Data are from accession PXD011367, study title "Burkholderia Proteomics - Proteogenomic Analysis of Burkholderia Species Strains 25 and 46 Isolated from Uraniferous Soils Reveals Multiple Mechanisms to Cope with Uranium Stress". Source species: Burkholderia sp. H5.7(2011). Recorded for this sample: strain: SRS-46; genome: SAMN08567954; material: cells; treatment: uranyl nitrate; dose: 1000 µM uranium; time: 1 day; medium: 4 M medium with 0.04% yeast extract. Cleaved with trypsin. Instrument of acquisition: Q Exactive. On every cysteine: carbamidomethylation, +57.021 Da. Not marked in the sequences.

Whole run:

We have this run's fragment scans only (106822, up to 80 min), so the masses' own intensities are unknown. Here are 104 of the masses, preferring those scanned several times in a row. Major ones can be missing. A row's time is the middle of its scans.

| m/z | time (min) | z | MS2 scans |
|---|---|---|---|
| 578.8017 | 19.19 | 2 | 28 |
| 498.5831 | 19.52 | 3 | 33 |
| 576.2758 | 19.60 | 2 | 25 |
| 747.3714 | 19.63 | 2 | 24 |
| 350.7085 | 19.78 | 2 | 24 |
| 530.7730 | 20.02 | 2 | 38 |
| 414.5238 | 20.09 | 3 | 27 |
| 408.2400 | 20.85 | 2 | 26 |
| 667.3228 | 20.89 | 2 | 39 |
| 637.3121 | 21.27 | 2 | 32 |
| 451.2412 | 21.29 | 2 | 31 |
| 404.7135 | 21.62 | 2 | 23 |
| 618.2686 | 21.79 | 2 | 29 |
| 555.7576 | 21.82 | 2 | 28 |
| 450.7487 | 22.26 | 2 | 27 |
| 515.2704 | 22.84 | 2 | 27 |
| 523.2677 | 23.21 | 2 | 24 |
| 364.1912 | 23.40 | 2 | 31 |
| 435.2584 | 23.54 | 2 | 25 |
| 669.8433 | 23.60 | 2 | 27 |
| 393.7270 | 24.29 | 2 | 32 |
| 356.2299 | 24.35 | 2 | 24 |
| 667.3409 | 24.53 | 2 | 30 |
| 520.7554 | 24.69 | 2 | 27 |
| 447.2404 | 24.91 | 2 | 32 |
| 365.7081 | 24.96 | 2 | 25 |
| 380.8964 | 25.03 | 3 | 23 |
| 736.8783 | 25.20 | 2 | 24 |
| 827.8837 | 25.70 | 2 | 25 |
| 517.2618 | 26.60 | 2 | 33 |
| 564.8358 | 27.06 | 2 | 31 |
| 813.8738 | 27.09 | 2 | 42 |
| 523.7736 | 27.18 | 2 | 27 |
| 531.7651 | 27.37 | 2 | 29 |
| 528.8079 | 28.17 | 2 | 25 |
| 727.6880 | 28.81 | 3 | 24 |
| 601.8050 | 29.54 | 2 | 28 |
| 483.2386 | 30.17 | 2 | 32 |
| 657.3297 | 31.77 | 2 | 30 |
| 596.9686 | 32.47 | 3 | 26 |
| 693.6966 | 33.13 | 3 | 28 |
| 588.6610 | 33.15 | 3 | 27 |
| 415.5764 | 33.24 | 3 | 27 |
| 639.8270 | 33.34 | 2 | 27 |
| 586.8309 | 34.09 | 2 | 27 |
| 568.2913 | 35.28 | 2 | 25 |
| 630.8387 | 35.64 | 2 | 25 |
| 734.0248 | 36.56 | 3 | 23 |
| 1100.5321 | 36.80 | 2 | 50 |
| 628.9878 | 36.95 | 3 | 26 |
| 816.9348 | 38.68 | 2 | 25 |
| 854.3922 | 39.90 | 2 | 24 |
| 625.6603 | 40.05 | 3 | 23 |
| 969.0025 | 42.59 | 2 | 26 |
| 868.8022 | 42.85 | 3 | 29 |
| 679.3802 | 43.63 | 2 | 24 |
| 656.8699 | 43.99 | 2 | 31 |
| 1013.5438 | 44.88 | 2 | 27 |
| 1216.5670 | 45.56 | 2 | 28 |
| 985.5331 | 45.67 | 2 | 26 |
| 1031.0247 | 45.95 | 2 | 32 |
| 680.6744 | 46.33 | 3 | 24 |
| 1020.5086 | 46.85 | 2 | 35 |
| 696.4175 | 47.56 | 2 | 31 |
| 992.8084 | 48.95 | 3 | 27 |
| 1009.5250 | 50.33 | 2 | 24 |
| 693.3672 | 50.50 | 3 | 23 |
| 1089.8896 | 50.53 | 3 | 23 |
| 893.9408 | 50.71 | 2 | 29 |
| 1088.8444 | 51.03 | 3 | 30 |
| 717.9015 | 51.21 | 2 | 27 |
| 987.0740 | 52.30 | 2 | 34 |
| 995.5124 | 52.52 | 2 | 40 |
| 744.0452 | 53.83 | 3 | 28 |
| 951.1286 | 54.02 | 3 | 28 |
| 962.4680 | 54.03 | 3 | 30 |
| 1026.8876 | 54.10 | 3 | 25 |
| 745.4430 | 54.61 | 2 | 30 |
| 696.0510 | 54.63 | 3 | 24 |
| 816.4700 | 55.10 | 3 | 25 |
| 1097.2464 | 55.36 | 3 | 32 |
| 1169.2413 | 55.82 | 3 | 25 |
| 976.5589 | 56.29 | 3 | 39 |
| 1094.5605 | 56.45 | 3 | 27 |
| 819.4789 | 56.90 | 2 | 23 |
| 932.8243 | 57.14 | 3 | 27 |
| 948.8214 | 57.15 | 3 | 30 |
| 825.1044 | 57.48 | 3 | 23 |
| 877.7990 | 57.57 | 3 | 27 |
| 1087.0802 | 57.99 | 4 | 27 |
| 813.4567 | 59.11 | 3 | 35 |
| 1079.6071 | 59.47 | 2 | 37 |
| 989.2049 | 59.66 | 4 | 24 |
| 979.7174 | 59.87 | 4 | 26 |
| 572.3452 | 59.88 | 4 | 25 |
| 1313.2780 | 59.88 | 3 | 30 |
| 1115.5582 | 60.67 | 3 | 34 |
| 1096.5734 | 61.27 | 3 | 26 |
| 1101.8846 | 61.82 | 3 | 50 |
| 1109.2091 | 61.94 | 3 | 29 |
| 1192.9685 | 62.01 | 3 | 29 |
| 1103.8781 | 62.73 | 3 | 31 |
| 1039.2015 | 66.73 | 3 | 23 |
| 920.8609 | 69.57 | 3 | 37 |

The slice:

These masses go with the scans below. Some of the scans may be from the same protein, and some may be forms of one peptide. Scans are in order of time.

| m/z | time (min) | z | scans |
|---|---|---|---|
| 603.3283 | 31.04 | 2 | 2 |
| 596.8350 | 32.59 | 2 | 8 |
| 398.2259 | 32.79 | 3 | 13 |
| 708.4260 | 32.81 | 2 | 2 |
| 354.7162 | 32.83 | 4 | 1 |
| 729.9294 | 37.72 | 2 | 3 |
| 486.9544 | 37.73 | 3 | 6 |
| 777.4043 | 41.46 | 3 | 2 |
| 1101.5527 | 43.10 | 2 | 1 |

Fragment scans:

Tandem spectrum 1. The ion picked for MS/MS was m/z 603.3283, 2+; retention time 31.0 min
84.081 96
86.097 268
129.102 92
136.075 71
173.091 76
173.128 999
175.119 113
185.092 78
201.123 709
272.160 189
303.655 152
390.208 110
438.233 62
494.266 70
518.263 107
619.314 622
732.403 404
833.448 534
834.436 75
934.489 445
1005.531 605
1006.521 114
Peptide call: SLATTLTQSQR
Estimated probability: 99%
Source protein: Fimbrial protein (WT26_29780, A0A1B4Q1M1, Burkholderia cepacia)
Fragment matches:
84.081 96 ?
86.097 268 immonium L/I
129.102 92 ?
136.075 71 ?
173.091 76 int(AT)
173.128 999 a2+
175.119 113 y1+
185.092 78 ?
201.123 709 b2+
272.160 189 b3+
303.655 152 ?
390.208 110 y3+
438.233 62 ?
494.266 70 y9-H2O++
518.263 107 y4+
619.314 622 y5+
732.403 404 y6+
833.448 534 y7+
834.436 75 ?
934.489 445 y8+
1005.531 605 y9+
1006.521 114 ?

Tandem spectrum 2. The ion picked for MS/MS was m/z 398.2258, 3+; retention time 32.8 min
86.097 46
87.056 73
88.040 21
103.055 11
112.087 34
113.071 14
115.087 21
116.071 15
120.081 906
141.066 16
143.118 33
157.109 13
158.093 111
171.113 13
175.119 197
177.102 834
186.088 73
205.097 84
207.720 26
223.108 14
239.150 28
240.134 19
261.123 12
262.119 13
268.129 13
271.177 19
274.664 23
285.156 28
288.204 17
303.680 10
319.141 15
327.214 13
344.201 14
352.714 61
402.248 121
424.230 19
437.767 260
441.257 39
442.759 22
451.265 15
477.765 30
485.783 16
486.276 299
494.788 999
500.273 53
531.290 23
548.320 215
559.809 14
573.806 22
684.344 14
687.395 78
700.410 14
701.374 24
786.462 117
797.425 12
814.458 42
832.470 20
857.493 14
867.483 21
Peptide call: GFNAVRPYLR
Estimated probability: 99%
Source protein: Thioredoxin peroxidase (BGV66_26795, A0ABD6PXQ8, Burkholderia ubonensis)
Fragment matches:
86.097 46 immonium L/I
87.056 73 immonium N
88.040 21 ?
103.055 11 ?
112.087 34 immonium R-NH3
113.071 14 ?
115.087 21 ?
116.071 15 ?
120.081 906 immonium F
141.066 16 ?
143.118 33 int(AV-CO)
157.109 13 y1-H2O+
158.093 111 y1-NH3+
171.113 13 int(AV)
175.119 197 y1+
177.102 834 a2+
186.088 73 int(NA)
205.097 84 b2+
207.720 26 ?
223.108 14 ?
239.150 28 ?
240.134 19 ?
261.123 12 int(PY)
262.119 13 int(FN)
268.129 13 ?
271.177 19 y2-NH3+
274.664 23 y4++
285.156 28 int(NAV)
288.204 17 y2+
303.680 10 ?
319.141 15 b3+
327.214 13 int(AVR)
344.201 14 y5-NH3++
352.714 61 y5++
402.248 121 y6++
424.230 19 ?
437.767 260 y7++
441.257 39 int(NAVR)
442.759 22 ?
451.265 15 y3+
477.765 30 ?
485.783 16 ?
486.276 299 y8-NH3++
494.788 999 y8++
500.273 53 ?
531.290 23 y4-NH3+
548.320 215 y4+
559.809 14 y9-NH3++
573.806 22 ?
684.344 14 ?
687.395 78 y5-NH3+
700.410 14 ?
701.374 24 ?
786.462 117 y6-NH3+
797.425 12 ?
814.458 42 ?
832.470 20 ?
857.493 14 y7-NH3+
867.483 21 ?

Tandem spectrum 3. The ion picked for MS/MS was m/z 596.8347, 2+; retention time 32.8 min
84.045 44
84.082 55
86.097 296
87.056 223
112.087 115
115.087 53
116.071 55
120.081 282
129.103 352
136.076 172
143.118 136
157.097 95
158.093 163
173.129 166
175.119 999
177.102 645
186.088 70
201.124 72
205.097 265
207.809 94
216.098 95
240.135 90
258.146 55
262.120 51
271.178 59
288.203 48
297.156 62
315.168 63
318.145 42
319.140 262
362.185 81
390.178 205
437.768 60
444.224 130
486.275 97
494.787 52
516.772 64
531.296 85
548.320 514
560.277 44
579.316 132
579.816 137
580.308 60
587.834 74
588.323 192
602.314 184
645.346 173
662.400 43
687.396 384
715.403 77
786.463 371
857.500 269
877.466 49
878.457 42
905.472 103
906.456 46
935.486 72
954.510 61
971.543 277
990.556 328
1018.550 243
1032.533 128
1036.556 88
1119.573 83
The same neutral mass as scan 2, in a different charge state and at about the same time. The peaks in common include that scan's b2+, b3+, y1+, y2+, y4+, y7++ and y8++.
Peptide call: GFNAVRPYLR
Estimated probability: 99%
Source protein: Thioredoxin peroxidase (BGV66_26795, A0ABD6PXQ8, Burkholderia ubonensis)
Fragment matches:
84.045 44 ?
84.082 55 ?
86.097 296 immonium L/I
87.056 223 immonium N
112.087 115 immonium R-NH3
115.087 53 ?
116.071 55 ?
120.081 282 immonium F
129.103 352 ?
136.076 172 immonium Y
143.118 136 ?
157.097 95 ?
158.093 163 y1-NH3+
173.129 166 ?
175.119 999 y1+
177.102 645 a2+
186.088 70 int(NA)
201.124 72 ?
205.097 265 b2+
207.809 94 ?
216.098 95 ?
240.135 90 ?
258.146 55 ?
262.120 51 int(FN)
271.178 59 y2-NH3+
288.203 48 y2+
297.156 62 ?
315.168 63 ?
318.145 42 ?
319.140 262 b3+
362.185 81 a4+
390.178 205 b4+
437.768 60 y7++
444.224 130 ?
486.275 97 y8-NH3++
494.787 52 y8++
516.772 64 ?
531.296 85 y4-NH3+
548.320 514 y4+
560.277 44 ?
579.316 132 ?
579.816 137 ?
580.308 60 ?
587.834 74 precursor-H2O++
588.323 192 precursor-NH3++
602.314 184 ?
645.346 173 b6+
662.400 43 ?
687.396 384 y5-NH3+
715.403 77 ?
786.463 371 y6-NH3+
857.500 269 y7-NH3+
877.466 49 a8+
878.457 42 ?
905.472 103 b8+
906.456 46 ?
935.486 72 ?
954.510 61 ?
971.543 277 y8-NH3+
990.556 328 a9+
1018.550 243 b9+
1032.533 128 ?
1036.556 88 ?
1119.573 83 ?

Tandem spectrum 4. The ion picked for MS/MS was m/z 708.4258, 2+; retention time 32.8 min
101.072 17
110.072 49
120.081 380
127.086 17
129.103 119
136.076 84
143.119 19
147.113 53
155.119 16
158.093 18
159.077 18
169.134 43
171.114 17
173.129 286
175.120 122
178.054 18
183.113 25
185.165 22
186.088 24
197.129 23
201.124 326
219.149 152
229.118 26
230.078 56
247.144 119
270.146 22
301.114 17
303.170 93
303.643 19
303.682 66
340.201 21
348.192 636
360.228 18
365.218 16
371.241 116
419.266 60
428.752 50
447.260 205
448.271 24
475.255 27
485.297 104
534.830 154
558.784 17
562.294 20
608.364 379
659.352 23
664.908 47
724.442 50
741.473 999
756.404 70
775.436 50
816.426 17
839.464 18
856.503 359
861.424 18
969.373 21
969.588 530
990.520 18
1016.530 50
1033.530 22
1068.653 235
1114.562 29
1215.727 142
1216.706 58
Peptide call: SLFVIDPNKKVR
Estimated probability: 99%
Source protein: Thioredoxin peroxidase (BGV66_26795, A0ABD6PXQ8, Burkholderia ubonensis)
Fragment matches:
101.072 17 ?
110.072 49 ?
120.081 380 immonium F
127.086 17 ?
129.103 119 ?
136.076 84 ?
143.119 19 ?
147.113 53 ?
155.119 16 ?
158.093 18 y1-NH3+
159.077 18 ?
169.134 43 ?
171.114 17 ?
173.129 286 a2+
175.120 122 y1+
178.054 18 ?
183.113 25 b2-H2O+
185.165 22 ?
186.088 24 ?
197.129 23 ?
201.124 326 b2+
219.149 152 int(FV-CO)
229.118 26 int(ID)
230.078 56 ?
247.144 119 int(FV)
270.146 22 ?
301.114 17 ?
303.170 93 ?
303.643 19 ?
303.682 66 ?
340.201 21 int(PNK)
348.192 636 b3+
360.228 18 int(LFV)
365.218 16 ?
371.241 116 y6++
419.266 60 a4+
428.752 50 y7++
447.260 205 b4+
448.271 24 ?
475.255 27 int(FVID)
485.297 104 y8++
534.830 154 y9++
558.784 17 ?
562.294 20 ?
608.364 379 y10++
659.352 23 ?
664.908 47 y11++
724.442 50 y6-NH3+
741.473 999 y6+
756.404 70 ?
775.436 50 ?
816.426 17 ?
839.464 18 ?
856.503 359 y7+
861.424 18 ?
969.373 21 ?
969.588 530 y8+
990.520 18 ?
1016.530 50 ?
1033.530 22 ?
1068.653 235 y9+
1114.562 29 ?
1215.727 142 y10+
1216.706 58 ?

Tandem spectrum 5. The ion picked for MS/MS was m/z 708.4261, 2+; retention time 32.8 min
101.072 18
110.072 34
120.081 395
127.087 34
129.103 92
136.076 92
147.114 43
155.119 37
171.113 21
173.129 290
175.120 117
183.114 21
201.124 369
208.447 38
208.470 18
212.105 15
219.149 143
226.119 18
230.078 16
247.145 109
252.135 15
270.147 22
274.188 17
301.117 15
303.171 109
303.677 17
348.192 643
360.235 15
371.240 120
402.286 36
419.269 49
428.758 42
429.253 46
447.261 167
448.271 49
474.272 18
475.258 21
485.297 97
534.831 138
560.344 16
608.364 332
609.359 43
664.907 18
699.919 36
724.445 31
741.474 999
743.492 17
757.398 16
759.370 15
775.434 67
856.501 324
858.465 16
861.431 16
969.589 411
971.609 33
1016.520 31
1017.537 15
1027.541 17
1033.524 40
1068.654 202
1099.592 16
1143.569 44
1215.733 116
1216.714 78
The same precursor as scan 4 and at about the same time. The peaks in common include scan 4's y7++, y8+, y8++, y9+, y9++, y10+, y10++ and y11++.
Peptide call: SLFVIDPNKKVR
Estimated probability: 99%
Source protein: Thioredoxin peroxidase (BGV66_26795, A0ABD6PXQ8, Burkholderia ubonensis)
Fragment matches:
101.072 18 ?
110.072 34 ?
120.081 395 immonium F
127.087 34 ?
129.103 92 ?
136.076 92 ?
147.114 43 ?
155.119 37 ?
171.113 21 ?
173.129 290 a2+
175.120 117 y1+
183.114 21 b2-H2O+
201.124 369 b2+
208.447 38 ?
208.470 18 ?
212.105 15 int(PN)
219.149 143 int(FV-CO)
226.119 18 ?
230.078 16 ?
247.145 109 int(FV)
252.135 15 ?
270.147 22 ?
274.188 17 y2+
301.117 15 ?
303.171 109 ?
303.677 17 ?
348.192 643 b3+
360.235 15 ?
371.240 120 y6++
402.286 36 y3+
419.269 49 a4+
428.758 42 y7++
429.253 46 b4-H2O+
447.261 167 b4+
448.271 49 ?
474.272 18 ?
475.258 21 int(FVID)
485.297 97 y8++
534.831 138 y9++
560.344 16 b5+
608.364 332 y10++
609.359 43 ?
664.907 18 y11++
699.919 36 ?
724.445 31 y6-NH3+
741.474 999 y6+
743.492 17 ?
757.398 16 ?
759.370 15 ?
775.434 67 ?
856.501 324 y7+
858.465 16 ?
861.431 16 ?
969.589 411 y8+
971.609 33 ?
1016.520 31 ?
1017.537 15 ?
1027.541 17 ?
1033.524 40 ?
1068.654 202 y9+
1099.592 16 ?
1143.569 44 ?
1215.733 116 y10+
1216.714 78 ?

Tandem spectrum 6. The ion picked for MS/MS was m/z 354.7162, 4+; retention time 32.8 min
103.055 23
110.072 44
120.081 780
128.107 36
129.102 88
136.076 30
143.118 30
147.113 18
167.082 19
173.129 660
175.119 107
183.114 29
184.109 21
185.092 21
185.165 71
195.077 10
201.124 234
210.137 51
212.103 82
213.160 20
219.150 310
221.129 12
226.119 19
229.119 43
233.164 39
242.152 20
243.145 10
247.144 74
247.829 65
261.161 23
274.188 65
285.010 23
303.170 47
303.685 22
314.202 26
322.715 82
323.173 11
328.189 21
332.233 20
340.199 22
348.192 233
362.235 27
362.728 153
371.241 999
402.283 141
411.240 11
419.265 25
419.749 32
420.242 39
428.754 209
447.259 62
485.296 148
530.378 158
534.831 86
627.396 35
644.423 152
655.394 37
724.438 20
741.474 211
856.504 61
The same neutral mass as scan 4, in a different charge state and at about the same time. Recurring here: scan 4's b4+, y1+, y6+, y6++, y7+, y7++, y8++ and y9++.
Peptide call: SLFVIDPNKKVR
Estimated probability: 99%
Source protein: Thioredoxin peroxidase (BGV66_26795, A0ABD6PXQ8, Burkholderia ubonensis)
Fragment matches:
103.055 23 ?
110.072 44 ?
120.081 780 immonium F
128.107 36 ?
129.102 88 ?
136.076 30 ?
143.118 30 ?
147.113 18 ?
167.082 19 ?
173.129 660 a2+
175.119 107 y1+
183.114 29 b2-H2O+
184.109 21 int(PN-CO)
185.092 21 ?
185.165 71 int(VI-CO)
195.077 10 ?
201.124 234 b2+
210.137 51 ?
212.103 82 int(PN)
213.160 20 int(VI)
219.150 310 int(FV-CO)
221.129 12 ?
226.119 19 ?
229.119 43 int(ID)
233.164 39 int(LF-CO)
242.152 20 ?
243.145 10 int(NK)
247.144 74 int(FV)
247.829 65 y6+++
261.161 23 int(LF)
274.188 65 y2+
285.010 23 ?
303.170 47 ?
303.685 22 ?
314.202 26 y5-NH3++
322.715 82 y5++
323.173 11 ?
328.189 21 int(VID)
332.233 20 ?
340.199 22 int(PNK)
348.192 233 b3+
362.235 27 ?
362.728 153 y6-NH3++
371.241 999 y6++
402.283 141 y3+
411.240 11 ?
419.265 25 a4+
419.749 32 y7-H2O++
420.242 39 y7-NH3++
428.754 209 y7++
447.259 62 b4+
485.296 148 y8++
530.378 158 y4+
534.831 86 y9++
627.396 35 y5-NH3+
644.423 152 y5+
655.394 37 ?
724.438 20 ?
741.474 211 y6+
856.504 61 y7+

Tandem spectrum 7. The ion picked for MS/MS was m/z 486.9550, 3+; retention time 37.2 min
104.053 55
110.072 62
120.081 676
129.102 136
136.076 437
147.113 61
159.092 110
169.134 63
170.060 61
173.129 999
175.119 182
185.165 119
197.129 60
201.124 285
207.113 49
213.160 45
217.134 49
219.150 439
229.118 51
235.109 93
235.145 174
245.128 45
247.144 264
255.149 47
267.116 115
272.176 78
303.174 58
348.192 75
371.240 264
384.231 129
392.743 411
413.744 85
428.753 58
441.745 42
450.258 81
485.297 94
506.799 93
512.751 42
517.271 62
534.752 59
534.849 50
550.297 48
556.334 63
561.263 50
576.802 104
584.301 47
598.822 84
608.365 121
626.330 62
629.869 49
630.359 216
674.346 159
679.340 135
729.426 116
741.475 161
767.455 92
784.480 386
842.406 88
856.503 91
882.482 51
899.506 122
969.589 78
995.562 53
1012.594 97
Peptide call: SLFVIDPNK(carb)KVR
Estimated probability: 50%
Not ruled out: SLFVIDPNKK(carb)VR (40%)
The fragments leave the site open.
Source protein: Thioredoxin peroxidase (BGV66_26795, A0ABD6PXQ8, Burkholderia ubonensis)
Fragment matches for the first candidate:
104.053 55 ?
110.072 62 ?
120.081 676 immonium F
129.102 136 ?
136.076 437 ?
147.113 61 ?
159.092 110 ?
169.134 63 ?
170.060 61 ?
173.129 999 a2+
175.119 182 y1+
185.165 119 int(VI-CO)
197.129 60 ?
201.124 285 b2+
207.113 49 ?
213.160 45 int(VI)
217.134 49 ?
219.150 439 int(FV-CO)
229.118 51 int(ID)
235.109 93 ?
235.145 174 ?
245.128 45 ?
247.144 264 int(FV)
255.149 47 ?
267.116 115 ?
272.176 78 ?
303.174 58 ?
348.192 75 b3+
371.240 264 ?
384.231 129 y6-NH3++
392.743 411 y6++
413.744 85 ?
428.753 58 ?
441.745 42 y7-NH3++
450.258 81 y7++
485.297 94 ?
506.799 93 y8++
512.751 42 ?
517.271 62 ?
534.752 59 ?
534.849 50 ?
550.297 48 ?
556.334 63 y9++
561.263 50 ?
576.802 104 ?
584.301 47 ?
598.822 84 ?
608.365 121 ?
626.330 62 ?
629.869 49 y10++
630.359 216 ?
674.346 159 ?
679.340 135 ?
729.426 116 ?
741.475 161 ?
767.455 92 y6-NH3+
784.480 386 y6+
842.406 88 ?
856.503 91 ?
882.482 51 y7-NH3+
899.506 122 y7+
969.589 78 ?
995.562 53 y8-NH3+
1012.594 97 y8+

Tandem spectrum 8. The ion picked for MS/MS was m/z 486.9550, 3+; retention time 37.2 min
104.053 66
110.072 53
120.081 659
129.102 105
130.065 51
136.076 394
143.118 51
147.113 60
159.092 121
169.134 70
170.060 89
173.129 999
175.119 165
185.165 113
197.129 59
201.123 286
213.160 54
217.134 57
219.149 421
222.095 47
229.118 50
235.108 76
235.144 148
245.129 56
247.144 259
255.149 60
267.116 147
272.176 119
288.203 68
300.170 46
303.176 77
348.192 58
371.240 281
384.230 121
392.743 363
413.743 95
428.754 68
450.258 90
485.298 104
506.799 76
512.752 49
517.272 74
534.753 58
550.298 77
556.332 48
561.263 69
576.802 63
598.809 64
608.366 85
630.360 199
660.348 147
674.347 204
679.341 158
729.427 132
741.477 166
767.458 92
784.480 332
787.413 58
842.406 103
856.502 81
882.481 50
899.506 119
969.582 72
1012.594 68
Peptide call: SLFVIDPNK(carb)KVR
Estimated probability: 50%
Not ruled out: SLFVIDPNKK(carb)VR (40%)
The fragments leave the site open.
Source protein: Thioredoxin peroxidase (BGV66_26795, A0ABD6PXQ8, Burkholderia ubonensis)
Fragment matches for the first candidate:
104.053 66 ?
110.072 53 ?
120.081 659 immonium F
129.102 105 ?
130.065 51 ?
136.076 394 ?
143.118 51 ?
147.113 60 ?
159.092 121 ?
169.134 70 ?
170.060 89 ?
173.129 999 a2+
175.119 165 y1+
185.165 113 ?
197.129 59 ?
201.123 286 b2+
213.160 54 ?
217.134 57 ?
219.149 421 ?
222.095 47 ?
229.118 50 ?
235.108 76 ?
235.144 148 ?
245.129 56 ?
247.144 259 ?
255.149 60 ?
267.116 147 ?
272.176 119 ?
288.203 68 ?
300.170 46 ?
303.176 77 ?
348.192 58 b3+
371.240 281 ?
384.230 121 y6-NH3++
392.743 363 y6++
413.743 95 ?
428.754 68 ?
450.258 90 y7++
485.298 104 ?
506.799 76 y8++
512.752 49 ?
517.272 74 ?
534.753 58 ?
550.298 77 ?
556.332 48 y9++
561.263 69 ?
576.802 63 ?
598.809 64 ?
608.366 85 ?
630.360 199 ?
660.348 147 ?
674.347 204 ?
679.341 158 ?
729.427 132 ?
741.477 166 ?
767.458 92 y6-NH3+
784.480 332 y6+
787.413 58 ?
842.406 103 ?
856.502 81 ?
882.481 50 y7-NH3+
899.506 119 y7+
969.582 72 ?
1012.594 68 y8+

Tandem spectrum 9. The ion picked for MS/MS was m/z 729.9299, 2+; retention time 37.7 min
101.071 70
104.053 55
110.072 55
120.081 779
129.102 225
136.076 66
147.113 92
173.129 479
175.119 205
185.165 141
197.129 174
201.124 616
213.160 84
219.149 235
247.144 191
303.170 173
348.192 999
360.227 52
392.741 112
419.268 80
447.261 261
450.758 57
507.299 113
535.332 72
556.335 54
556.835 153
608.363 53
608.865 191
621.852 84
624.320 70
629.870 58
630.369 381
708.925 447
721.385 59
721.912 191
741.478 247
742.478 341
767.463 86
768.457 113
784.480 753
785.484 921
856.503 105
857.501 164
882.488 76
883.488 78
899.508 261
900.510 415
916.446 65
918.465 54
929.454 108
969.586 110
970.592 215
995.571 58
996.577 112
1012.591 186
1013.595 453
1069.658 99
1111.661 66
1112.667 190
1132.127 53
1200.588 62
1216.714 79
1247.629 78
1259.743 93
Peptide call: SLFVIDPNKK(carb)VR
Estimated probability: 50%
Not ruled out: SLFVIDPNK(carb)KVR (40%)
The fragments leave the site open.
Source protein: Thioredoxin peroxidase (BGV66_26795, A0ABD6PXQ8, Burkholderia ubonensis)
Fragment matches for the first candidate:
101.071 70 ?
104.053 55 ?
110.072 55 ?
120.081 779 immonium F
129.102 225 ?
136.076 66 ?
147.113 92 ?
173.129 479 a2+
175.119 205 y1+
185.165 141 ?
197.129 174 ?
201.124 616 b2+
213.160 84 ?
219.149 235 ?
247.144 191 ?
303.170 173 ?
348.192 999 b3+
360.227 52 int(LFV)
392.741 112 y6++
419.268 80 a4+
447.261 261 b4+
450.758 57 ?
507.299 113 ?
535.332 72 ?
556.335 54 y9++
556.835 153 ?
608.363 53 ?
608.865 191 ?
621.852 84 ?
624.320 70 ?
629.870 58 y10++
630.369 381 ?
708.925 447 ?
721.385 59 ?
721.912 191 ?
741.478 247 ?
742.478 341 ?
767.463 86 ?
768.457 113 ?
784.480 753 y6+
785.484 921 ?
856.503 105 ?
857.501 164 ?
882.488 76 y7-NH3+
883.488 78 y7-NH3+ isotope
899.508 261 y7+
900.510 415 ?
916.446 65 ?
918.465 54 ?
929.454 108 ?
969.586 110 ?
970.592 215 ?
995.571 58 y8-NH3+
996.577 112 ?
1012.591 186 y8+
1013.595 453 ?
1069.658 99 ?
1111.661 66 y9+
1112.667 190 ?
1132.127 53 ?
1200.588 62 ?
1216.714 79 ?
1247.629 78 ?
1259.743 93 ?

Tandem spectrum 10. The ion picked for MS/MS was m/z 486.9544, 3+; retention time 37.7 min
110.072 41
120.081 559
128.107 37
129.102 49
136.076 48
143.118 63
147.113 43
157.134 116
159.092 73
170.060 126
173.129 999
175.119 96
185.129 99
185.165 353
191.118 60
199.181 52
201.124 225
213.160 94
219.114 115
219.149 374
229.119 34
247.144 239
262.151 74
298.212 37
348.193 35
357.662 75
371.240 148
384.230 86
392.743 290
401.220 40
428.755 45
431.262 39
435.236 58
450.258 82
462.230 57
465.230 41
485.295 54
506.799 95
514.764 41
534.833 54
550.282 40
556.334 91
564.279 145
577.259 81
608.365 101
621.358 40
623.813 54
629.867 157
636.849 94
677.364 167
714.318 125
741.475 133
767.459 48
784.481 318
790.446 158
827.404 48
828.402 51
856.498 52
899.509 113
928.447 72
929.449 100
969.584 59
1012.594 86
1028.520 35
Against scan 5, the neutral mass is about 43.00 Da heavier. The peaks in common include that scan's b2+, b3+ and y1+. Shifted by that mass, divided by the ion's charge: that scan's y6+ to 784.48, y6++ to 392.74, y7+ to 899.51, y7++ to 450.26, y8+ to 1012.59.
Peptide call: SLFVIDPNK(carb)KVR
Estimated probability: 50%
Not ruled out: SLFVIDPNKK(carb)VR (35%); anything else (15%)
The fragments leave the site open.
Source protein: Thioredoxin peroxidase (BGV66_26795, A0ABD6PXQ8, Burkholderia ubonensis)
Fragment matches for the first candidate:
110.072 41 ?
120.081 559 immonium F
128.107 37 ?
129.102 49 ?
136.076 48 ?
143.118 63 ?
147.113 43 ?
157.134 116 ?
159.092 73 ?
170.060 126 ?
173.129 999 a2+
175.119 96 y1+
185.129 99 ?
185.165 353 int(VI-CO)
191.118 60 ?
199.181 52 ?
201.124 225 b2+
213.160 94 int(VI)
219.114 115 ?
219.149 374 int(FV-CO)
229.119 34 int(ID)
247.144 239 int(FV)
262.151 74 ?
298.212 37 ?
348.193 35 b3+
357.662 75 ?
371.240 148 ?
384.230 86 y6-NH3++
392.743 290 y6++
401.220 40 ?
428.755 45 ?
431.262 39 ?
435.236 58 ?
450.258 82 y7++
462.230 57 ?
465.230 41 ?
485.295 54 ?
506.799 95 y8++
514.764 41 ?
534.833 54 ?
550.282 40 ?
556.334 91 y9++
564.279 145 ?
577.259 81 ?
608.365 101 ?
621.358 40 y10-NH3++
623.813 54 ?
629.867 157 y10++
636.849 94 ?
677.364 167 ?
714.318 125 ?
741.475 133 ?
767.459 48 y6-NH3+
784.481 318 y6+
790.446 158 ?
827.404 48 ?
828.402 51 ?
856.498 52 ?
899.509 113 y7+
928.447 72 ?
929.449 100 ?
969.584 59 ?
1012.594 86 y8+
1028.520 35 ?

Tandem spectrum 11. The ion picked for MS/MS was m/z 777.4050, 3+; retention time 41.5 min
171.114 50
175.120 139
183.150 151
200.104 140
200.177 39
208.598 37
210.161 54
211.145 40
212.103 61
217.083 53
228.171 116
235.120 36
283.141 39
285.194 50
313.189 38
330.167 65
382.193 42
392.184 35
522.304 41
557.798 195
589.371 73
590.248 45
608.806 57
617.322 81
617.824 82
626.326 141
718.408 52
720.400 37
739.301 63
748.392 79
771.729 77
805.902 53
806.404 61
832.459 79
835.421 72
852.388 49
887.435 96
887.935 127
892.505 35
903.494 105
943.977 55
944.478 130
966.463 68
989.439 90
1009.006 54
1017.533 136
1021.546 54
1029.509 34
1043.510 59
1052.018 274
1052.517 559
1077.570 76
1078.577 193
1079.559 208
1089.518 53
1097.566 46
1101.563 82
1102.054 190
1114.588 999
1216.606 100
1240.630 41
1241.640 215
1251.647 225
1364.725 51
Peptide call: KVSELYDMIHPNANETLTVR
Estimated probability: 99%
Source protein: Thioredoxin peroxidase (BGV66_26795, A0ABD6PXQ8, Burkholderia ubonensis)
Fragment matches:
171.114 50 ?
175.120 139 y1+
183.150 151 ?
200.104 140 ?
200.177 39 a2+
208.598 37 ?
210.161 54 b2-H2O+
211.145 40 b2-NH3+
212.103 61 int(PN)
217.083 53 int(SE)
228.171 116 b2+
235.120 36 int(HP)
283.141 39 int(PNA)
285.194 50 ?
313.189 38 ?
330.167 65 int(SEL)
382.193 42 int(MIH)
392.184 35 int(LYD)
522.304 41 ?
557.798 195 y10++
589.371 73 y5+
590.248 45 ?
608.806 57 b10++
617.322 81 y11-H2O++
617.824 82 y11-H2O++ isotope
626.326 141 y11++
718.408 52 y6+
720.400 37 b6+
739.301 63 ?
748.392 79 y13++
771.729 77 precursor-NH3+++
805.902 53 y14++
806.404 61 y14++ isotope
832.459 79 y7+
835.421 72 b7+
852.388 49 ?
887.435 96 y15++
887.935 127 y15++ isotope
892.505 35 ?
903.494 105 y8+
943.977 55 y16++
944.478 130 ?
966.463 68 b8+
989.439 90 ?
1009.006 54 ?
1017.533 136 y9+
1021.546 54 ?
1029.509 34 ?
1043.510 59 y18-NH3++
1052.018 274 y18++
1052.517 559 y18++ isotope
1077.570 76 ?
1078.577 193 ?
1079.559 208 b9+
1089.518 53 ?
1097.566 46 y10-NH3+
1101.563 82 y19++
1102.054 190 ?
1114.588 999 y10+
1216.606 100 b10+
1240.630 41 ?
1241.640 215 ?
1251.647 225 y11+
1364.725 51 y12+
Probable co-eluting peptide: GAAIYGEQIQALYR/2 at m/z 776.91, with b3+ 200.10, b4+ 313.19, y4+ 522.30, y9+ 1077.57, y10+ 1240.63

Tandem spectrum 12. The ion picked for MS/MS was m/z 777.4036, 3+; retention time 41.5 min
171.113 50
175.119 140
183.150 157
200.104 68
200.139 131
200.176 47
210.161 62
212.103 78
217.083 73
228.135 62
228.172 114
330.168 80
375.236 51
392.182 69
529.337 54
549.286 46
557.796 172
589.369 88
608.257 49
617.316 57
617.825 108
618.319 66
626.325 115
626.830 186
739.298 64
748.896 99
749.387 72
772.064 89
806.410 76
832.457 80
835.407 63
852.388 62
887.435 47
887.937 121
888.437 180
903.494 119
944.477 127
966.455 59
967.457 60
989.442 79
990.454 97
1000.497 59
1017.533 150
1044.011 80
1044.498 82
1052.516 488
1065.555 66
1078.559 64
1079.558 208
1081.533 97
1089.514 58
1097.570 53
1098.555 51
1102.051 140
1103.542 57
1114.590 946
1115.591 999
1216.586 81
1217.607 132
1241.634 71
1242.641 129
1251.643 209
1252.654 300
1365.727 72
Same precursor as scan 11 and at about the same time. The peaks in common include scan 11's y7+, y8+, y9+, y10+, y10++, y11+, y11++ and y15++.
Peptide call: KVSELYDMIHPNANETLTVR
Estimated probability: 98%
Source protein: Thioredoxin peroxidase (BGV66_26795, A0ABD6PXQ8, Burkholderia ubonensis)
Fragment matches:
171.113 50 ?
175.119 140 y1+
183.150 157 ?
200.104 68 ?
200.139 131 ?
200.176 47 a2+
210.161 62 b2-H2O+
212.103 78 ?
217.083 73 ?
228.135 62 ?
228.172 114 b2+
330.168 80 int(SEL)
375.236 51 y3+
392.182 69 int(LYD)
529.337 54 ?
549.286 46 y10-NH3++
557.796 172 y10++
589.369 88 y5+
608.257 49 ?
617.316 57 y11-H2O++
617.825 108 y11-NH3++
618.319 66 ?
626.325 115 y11++
626.830 186 ?
739.298 64 ?
748.896 99 ?
749.387 72 ?
772.064 89 ?
806.410 76 ?
832.457 80 y7+
835.407 63 b7+
852.388 62 ?
887.435 47 y15++
887.937 121 ?
888.437 180 ?
903.494 119 y8+
944.477 127 ?
966.455 59 b8+
967.457 60 b8+ isotope
989.442 79 ?
990.454 97 ?
1000.497 59 y9-NH3+
1017.533 150 y9+
1044.011 80 ?
1044.498 82 ?
1052.516 488 ?
1065.555 66 ?
1078.559 64 b19++
1079.558 208 b9+
1081.533 97 ?
1089.514 58 ?
1097.570 53 y10-NH3+
1098.555 51 ?
1102.051 140 ?
1103.542 57 ?
1114.590 946 y10+
1115.591 999 y10+ isotope
1216.586 81 b10+
1217.607 132 ?
1241.634 71 ?
1242.641 129 ?
1251.643 209 y11+
1252.654 300 y11+ isotope
1365.727 72 ?

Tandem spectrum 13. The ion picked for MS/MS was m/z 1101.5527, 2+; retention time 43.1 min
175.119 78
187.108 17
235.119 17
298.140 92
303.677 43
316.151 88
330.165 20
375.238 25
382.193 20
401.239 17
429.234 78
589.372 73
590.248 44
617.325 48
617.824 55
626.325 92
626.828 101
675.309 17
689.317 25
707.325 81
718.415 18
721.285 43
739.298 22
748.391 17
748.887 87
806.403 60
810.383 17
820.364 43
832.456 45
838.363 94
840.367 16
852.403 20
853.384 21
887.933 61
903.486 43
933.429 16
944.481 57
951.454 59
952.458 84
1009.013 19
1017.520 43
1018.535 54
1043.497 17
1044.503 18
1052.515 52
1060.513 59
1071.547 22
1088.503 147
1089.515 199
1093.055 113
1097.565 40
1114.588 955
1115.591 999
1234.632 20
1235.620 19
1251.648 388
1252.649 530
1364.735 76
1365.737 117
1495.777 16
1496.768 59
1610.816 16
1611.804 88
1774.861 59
Against scan 12, the neutral mass is about 128.10 Da lighter. The peaks in common include scan 12's y3+, y5+, y7+, y8+, y9+, y10+, y11+ and y11++. Shifted by that mass: that scan's b7+ to 707.33 (b6+ here), b8+ to 838.36 (b7+ here), b9+ to 951.45 (b8+ here), b10+ to 1088.50 (b9+ here).
Peptide call: VSELYDMIHPNANETLTVR
Estimated probability: 99%
Source protein: Thioredoxin peroxidase (BGV66_26795, A0ABD6PXQ8, Burkholderia ubonensis)
Fragment matches:
175.119 78 y1+
187.108 17 b2+
235.119 17 int(HP)
298.140 92 b3-H2O+
303.677 43 ?
316.151 88 b3+
330.165 20 int(SEL)
375.238 25 y3+
382.193 20 int(MIH)
401.239 17 a4+
429.234 78 b4+
589.372 73 y5+
590.248 44 ?
617.325 48 y11-H2O++
617.824 55 y11-NH3++
626.325 92 y11++
626.828 101 y11++ isotope
675.309 17 ?
689.317 25 b6-H2O+
707.325 81 b6+
718.415 18 y6+
721.285 43 ?
739.298 22 ?
748.391 17 y13++
748.887 87 ?
806.403 60 ?
810.383 17 ?
820.364 43 b7-H2O+
832.456 45 y7+
838.363 94 b7+
840.367 16 ?
852.403 20 ?
853.384 21 ?
887.933 61 ?
903.486 43 y8+
933.429 16 b8-H2O+
944.481 57 ?
951.454 59 b8+
952.458 84 ?
1009.013 19 ?
1017.520 43 y9+
1018.535 54 ?
1043.497 17 y18-NH3++
1044.503 18 ?
1052.515 52 ?
1060.513 59 a9+
1071.547 22 ?
1088.503 147 b9+
1089.515 199 b9+ isotope
1093.055 113 precursor-NH3++
1097.565 40 y10-NH3+
1114.588 955 y10+
1115.591 999 y10+ isotope
1234.632 20 y11-NH3+
1235.620 19 ?
1251.648 388 y11+
1252.649 530 y11+ isotope
1364.735 76 y12+
1365.737 117 y12+ isotope
1495.777 16 y13+
1496.768 59 ?
1610.816 16 y14+
1611.804 88 ?
1774.861 59 ?

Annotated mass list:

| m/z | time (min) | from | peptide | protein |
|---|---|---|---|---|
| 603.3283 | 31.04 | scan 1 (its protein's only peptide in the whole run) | SLATTLTQSQR | Fimbrial protein (A0A1B4Q1M1) (rests on one peptide) |
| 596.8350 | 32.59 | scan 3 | GFNAVRPYLR | Thioredoxin peroxidase (A0ABD6PXQ8) |
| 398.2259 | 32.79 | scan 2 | GFNAVRPYLR | Thioredoxin peroxidase (A0ABD6PXQ8) |
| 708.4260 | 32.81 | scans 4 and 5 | SLFVIDPNKKVR | Thioredoxin peroxidase (A0ABD6PXQ8) |
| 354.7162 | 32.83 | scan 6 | SLFVIDPNKKVR | Thioredoxin peroxidase (A0ABD6PXQ8) |
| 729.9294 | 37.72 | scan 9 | SLFVIDPNKK(carb)VR (site uncertain) | Thioredoxin peroxidase (A0ABD6PXQ8) |
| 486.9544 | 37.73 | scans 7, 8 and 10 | SLFVIDPNK(carb)KVR (site uncertain) | Thioredoxin peroxidase (A0ABD6PXQ8) |
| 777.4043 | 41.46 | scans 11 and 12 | KVSELYDMIHPNANETLTVR | Thioredoxin peroxidase (A0ABD6PXQ8) |
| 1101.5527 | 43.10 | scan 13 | VSELYDMIHPNANETLTVR | Thioredoxin peroxidase (A0ABD6PXQ8) |

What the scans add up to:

- Scans 2, 3, 4, 5, 6, 7, 8, 9, 10, 11, 12 and 13: 4 peptides of Thioredoxin peroxidase (BGV66_26795, A0ABD6PXQ8, Burkholderia ubonensis). These scans cover residues 103-134 and 196-205 of its 212 residues.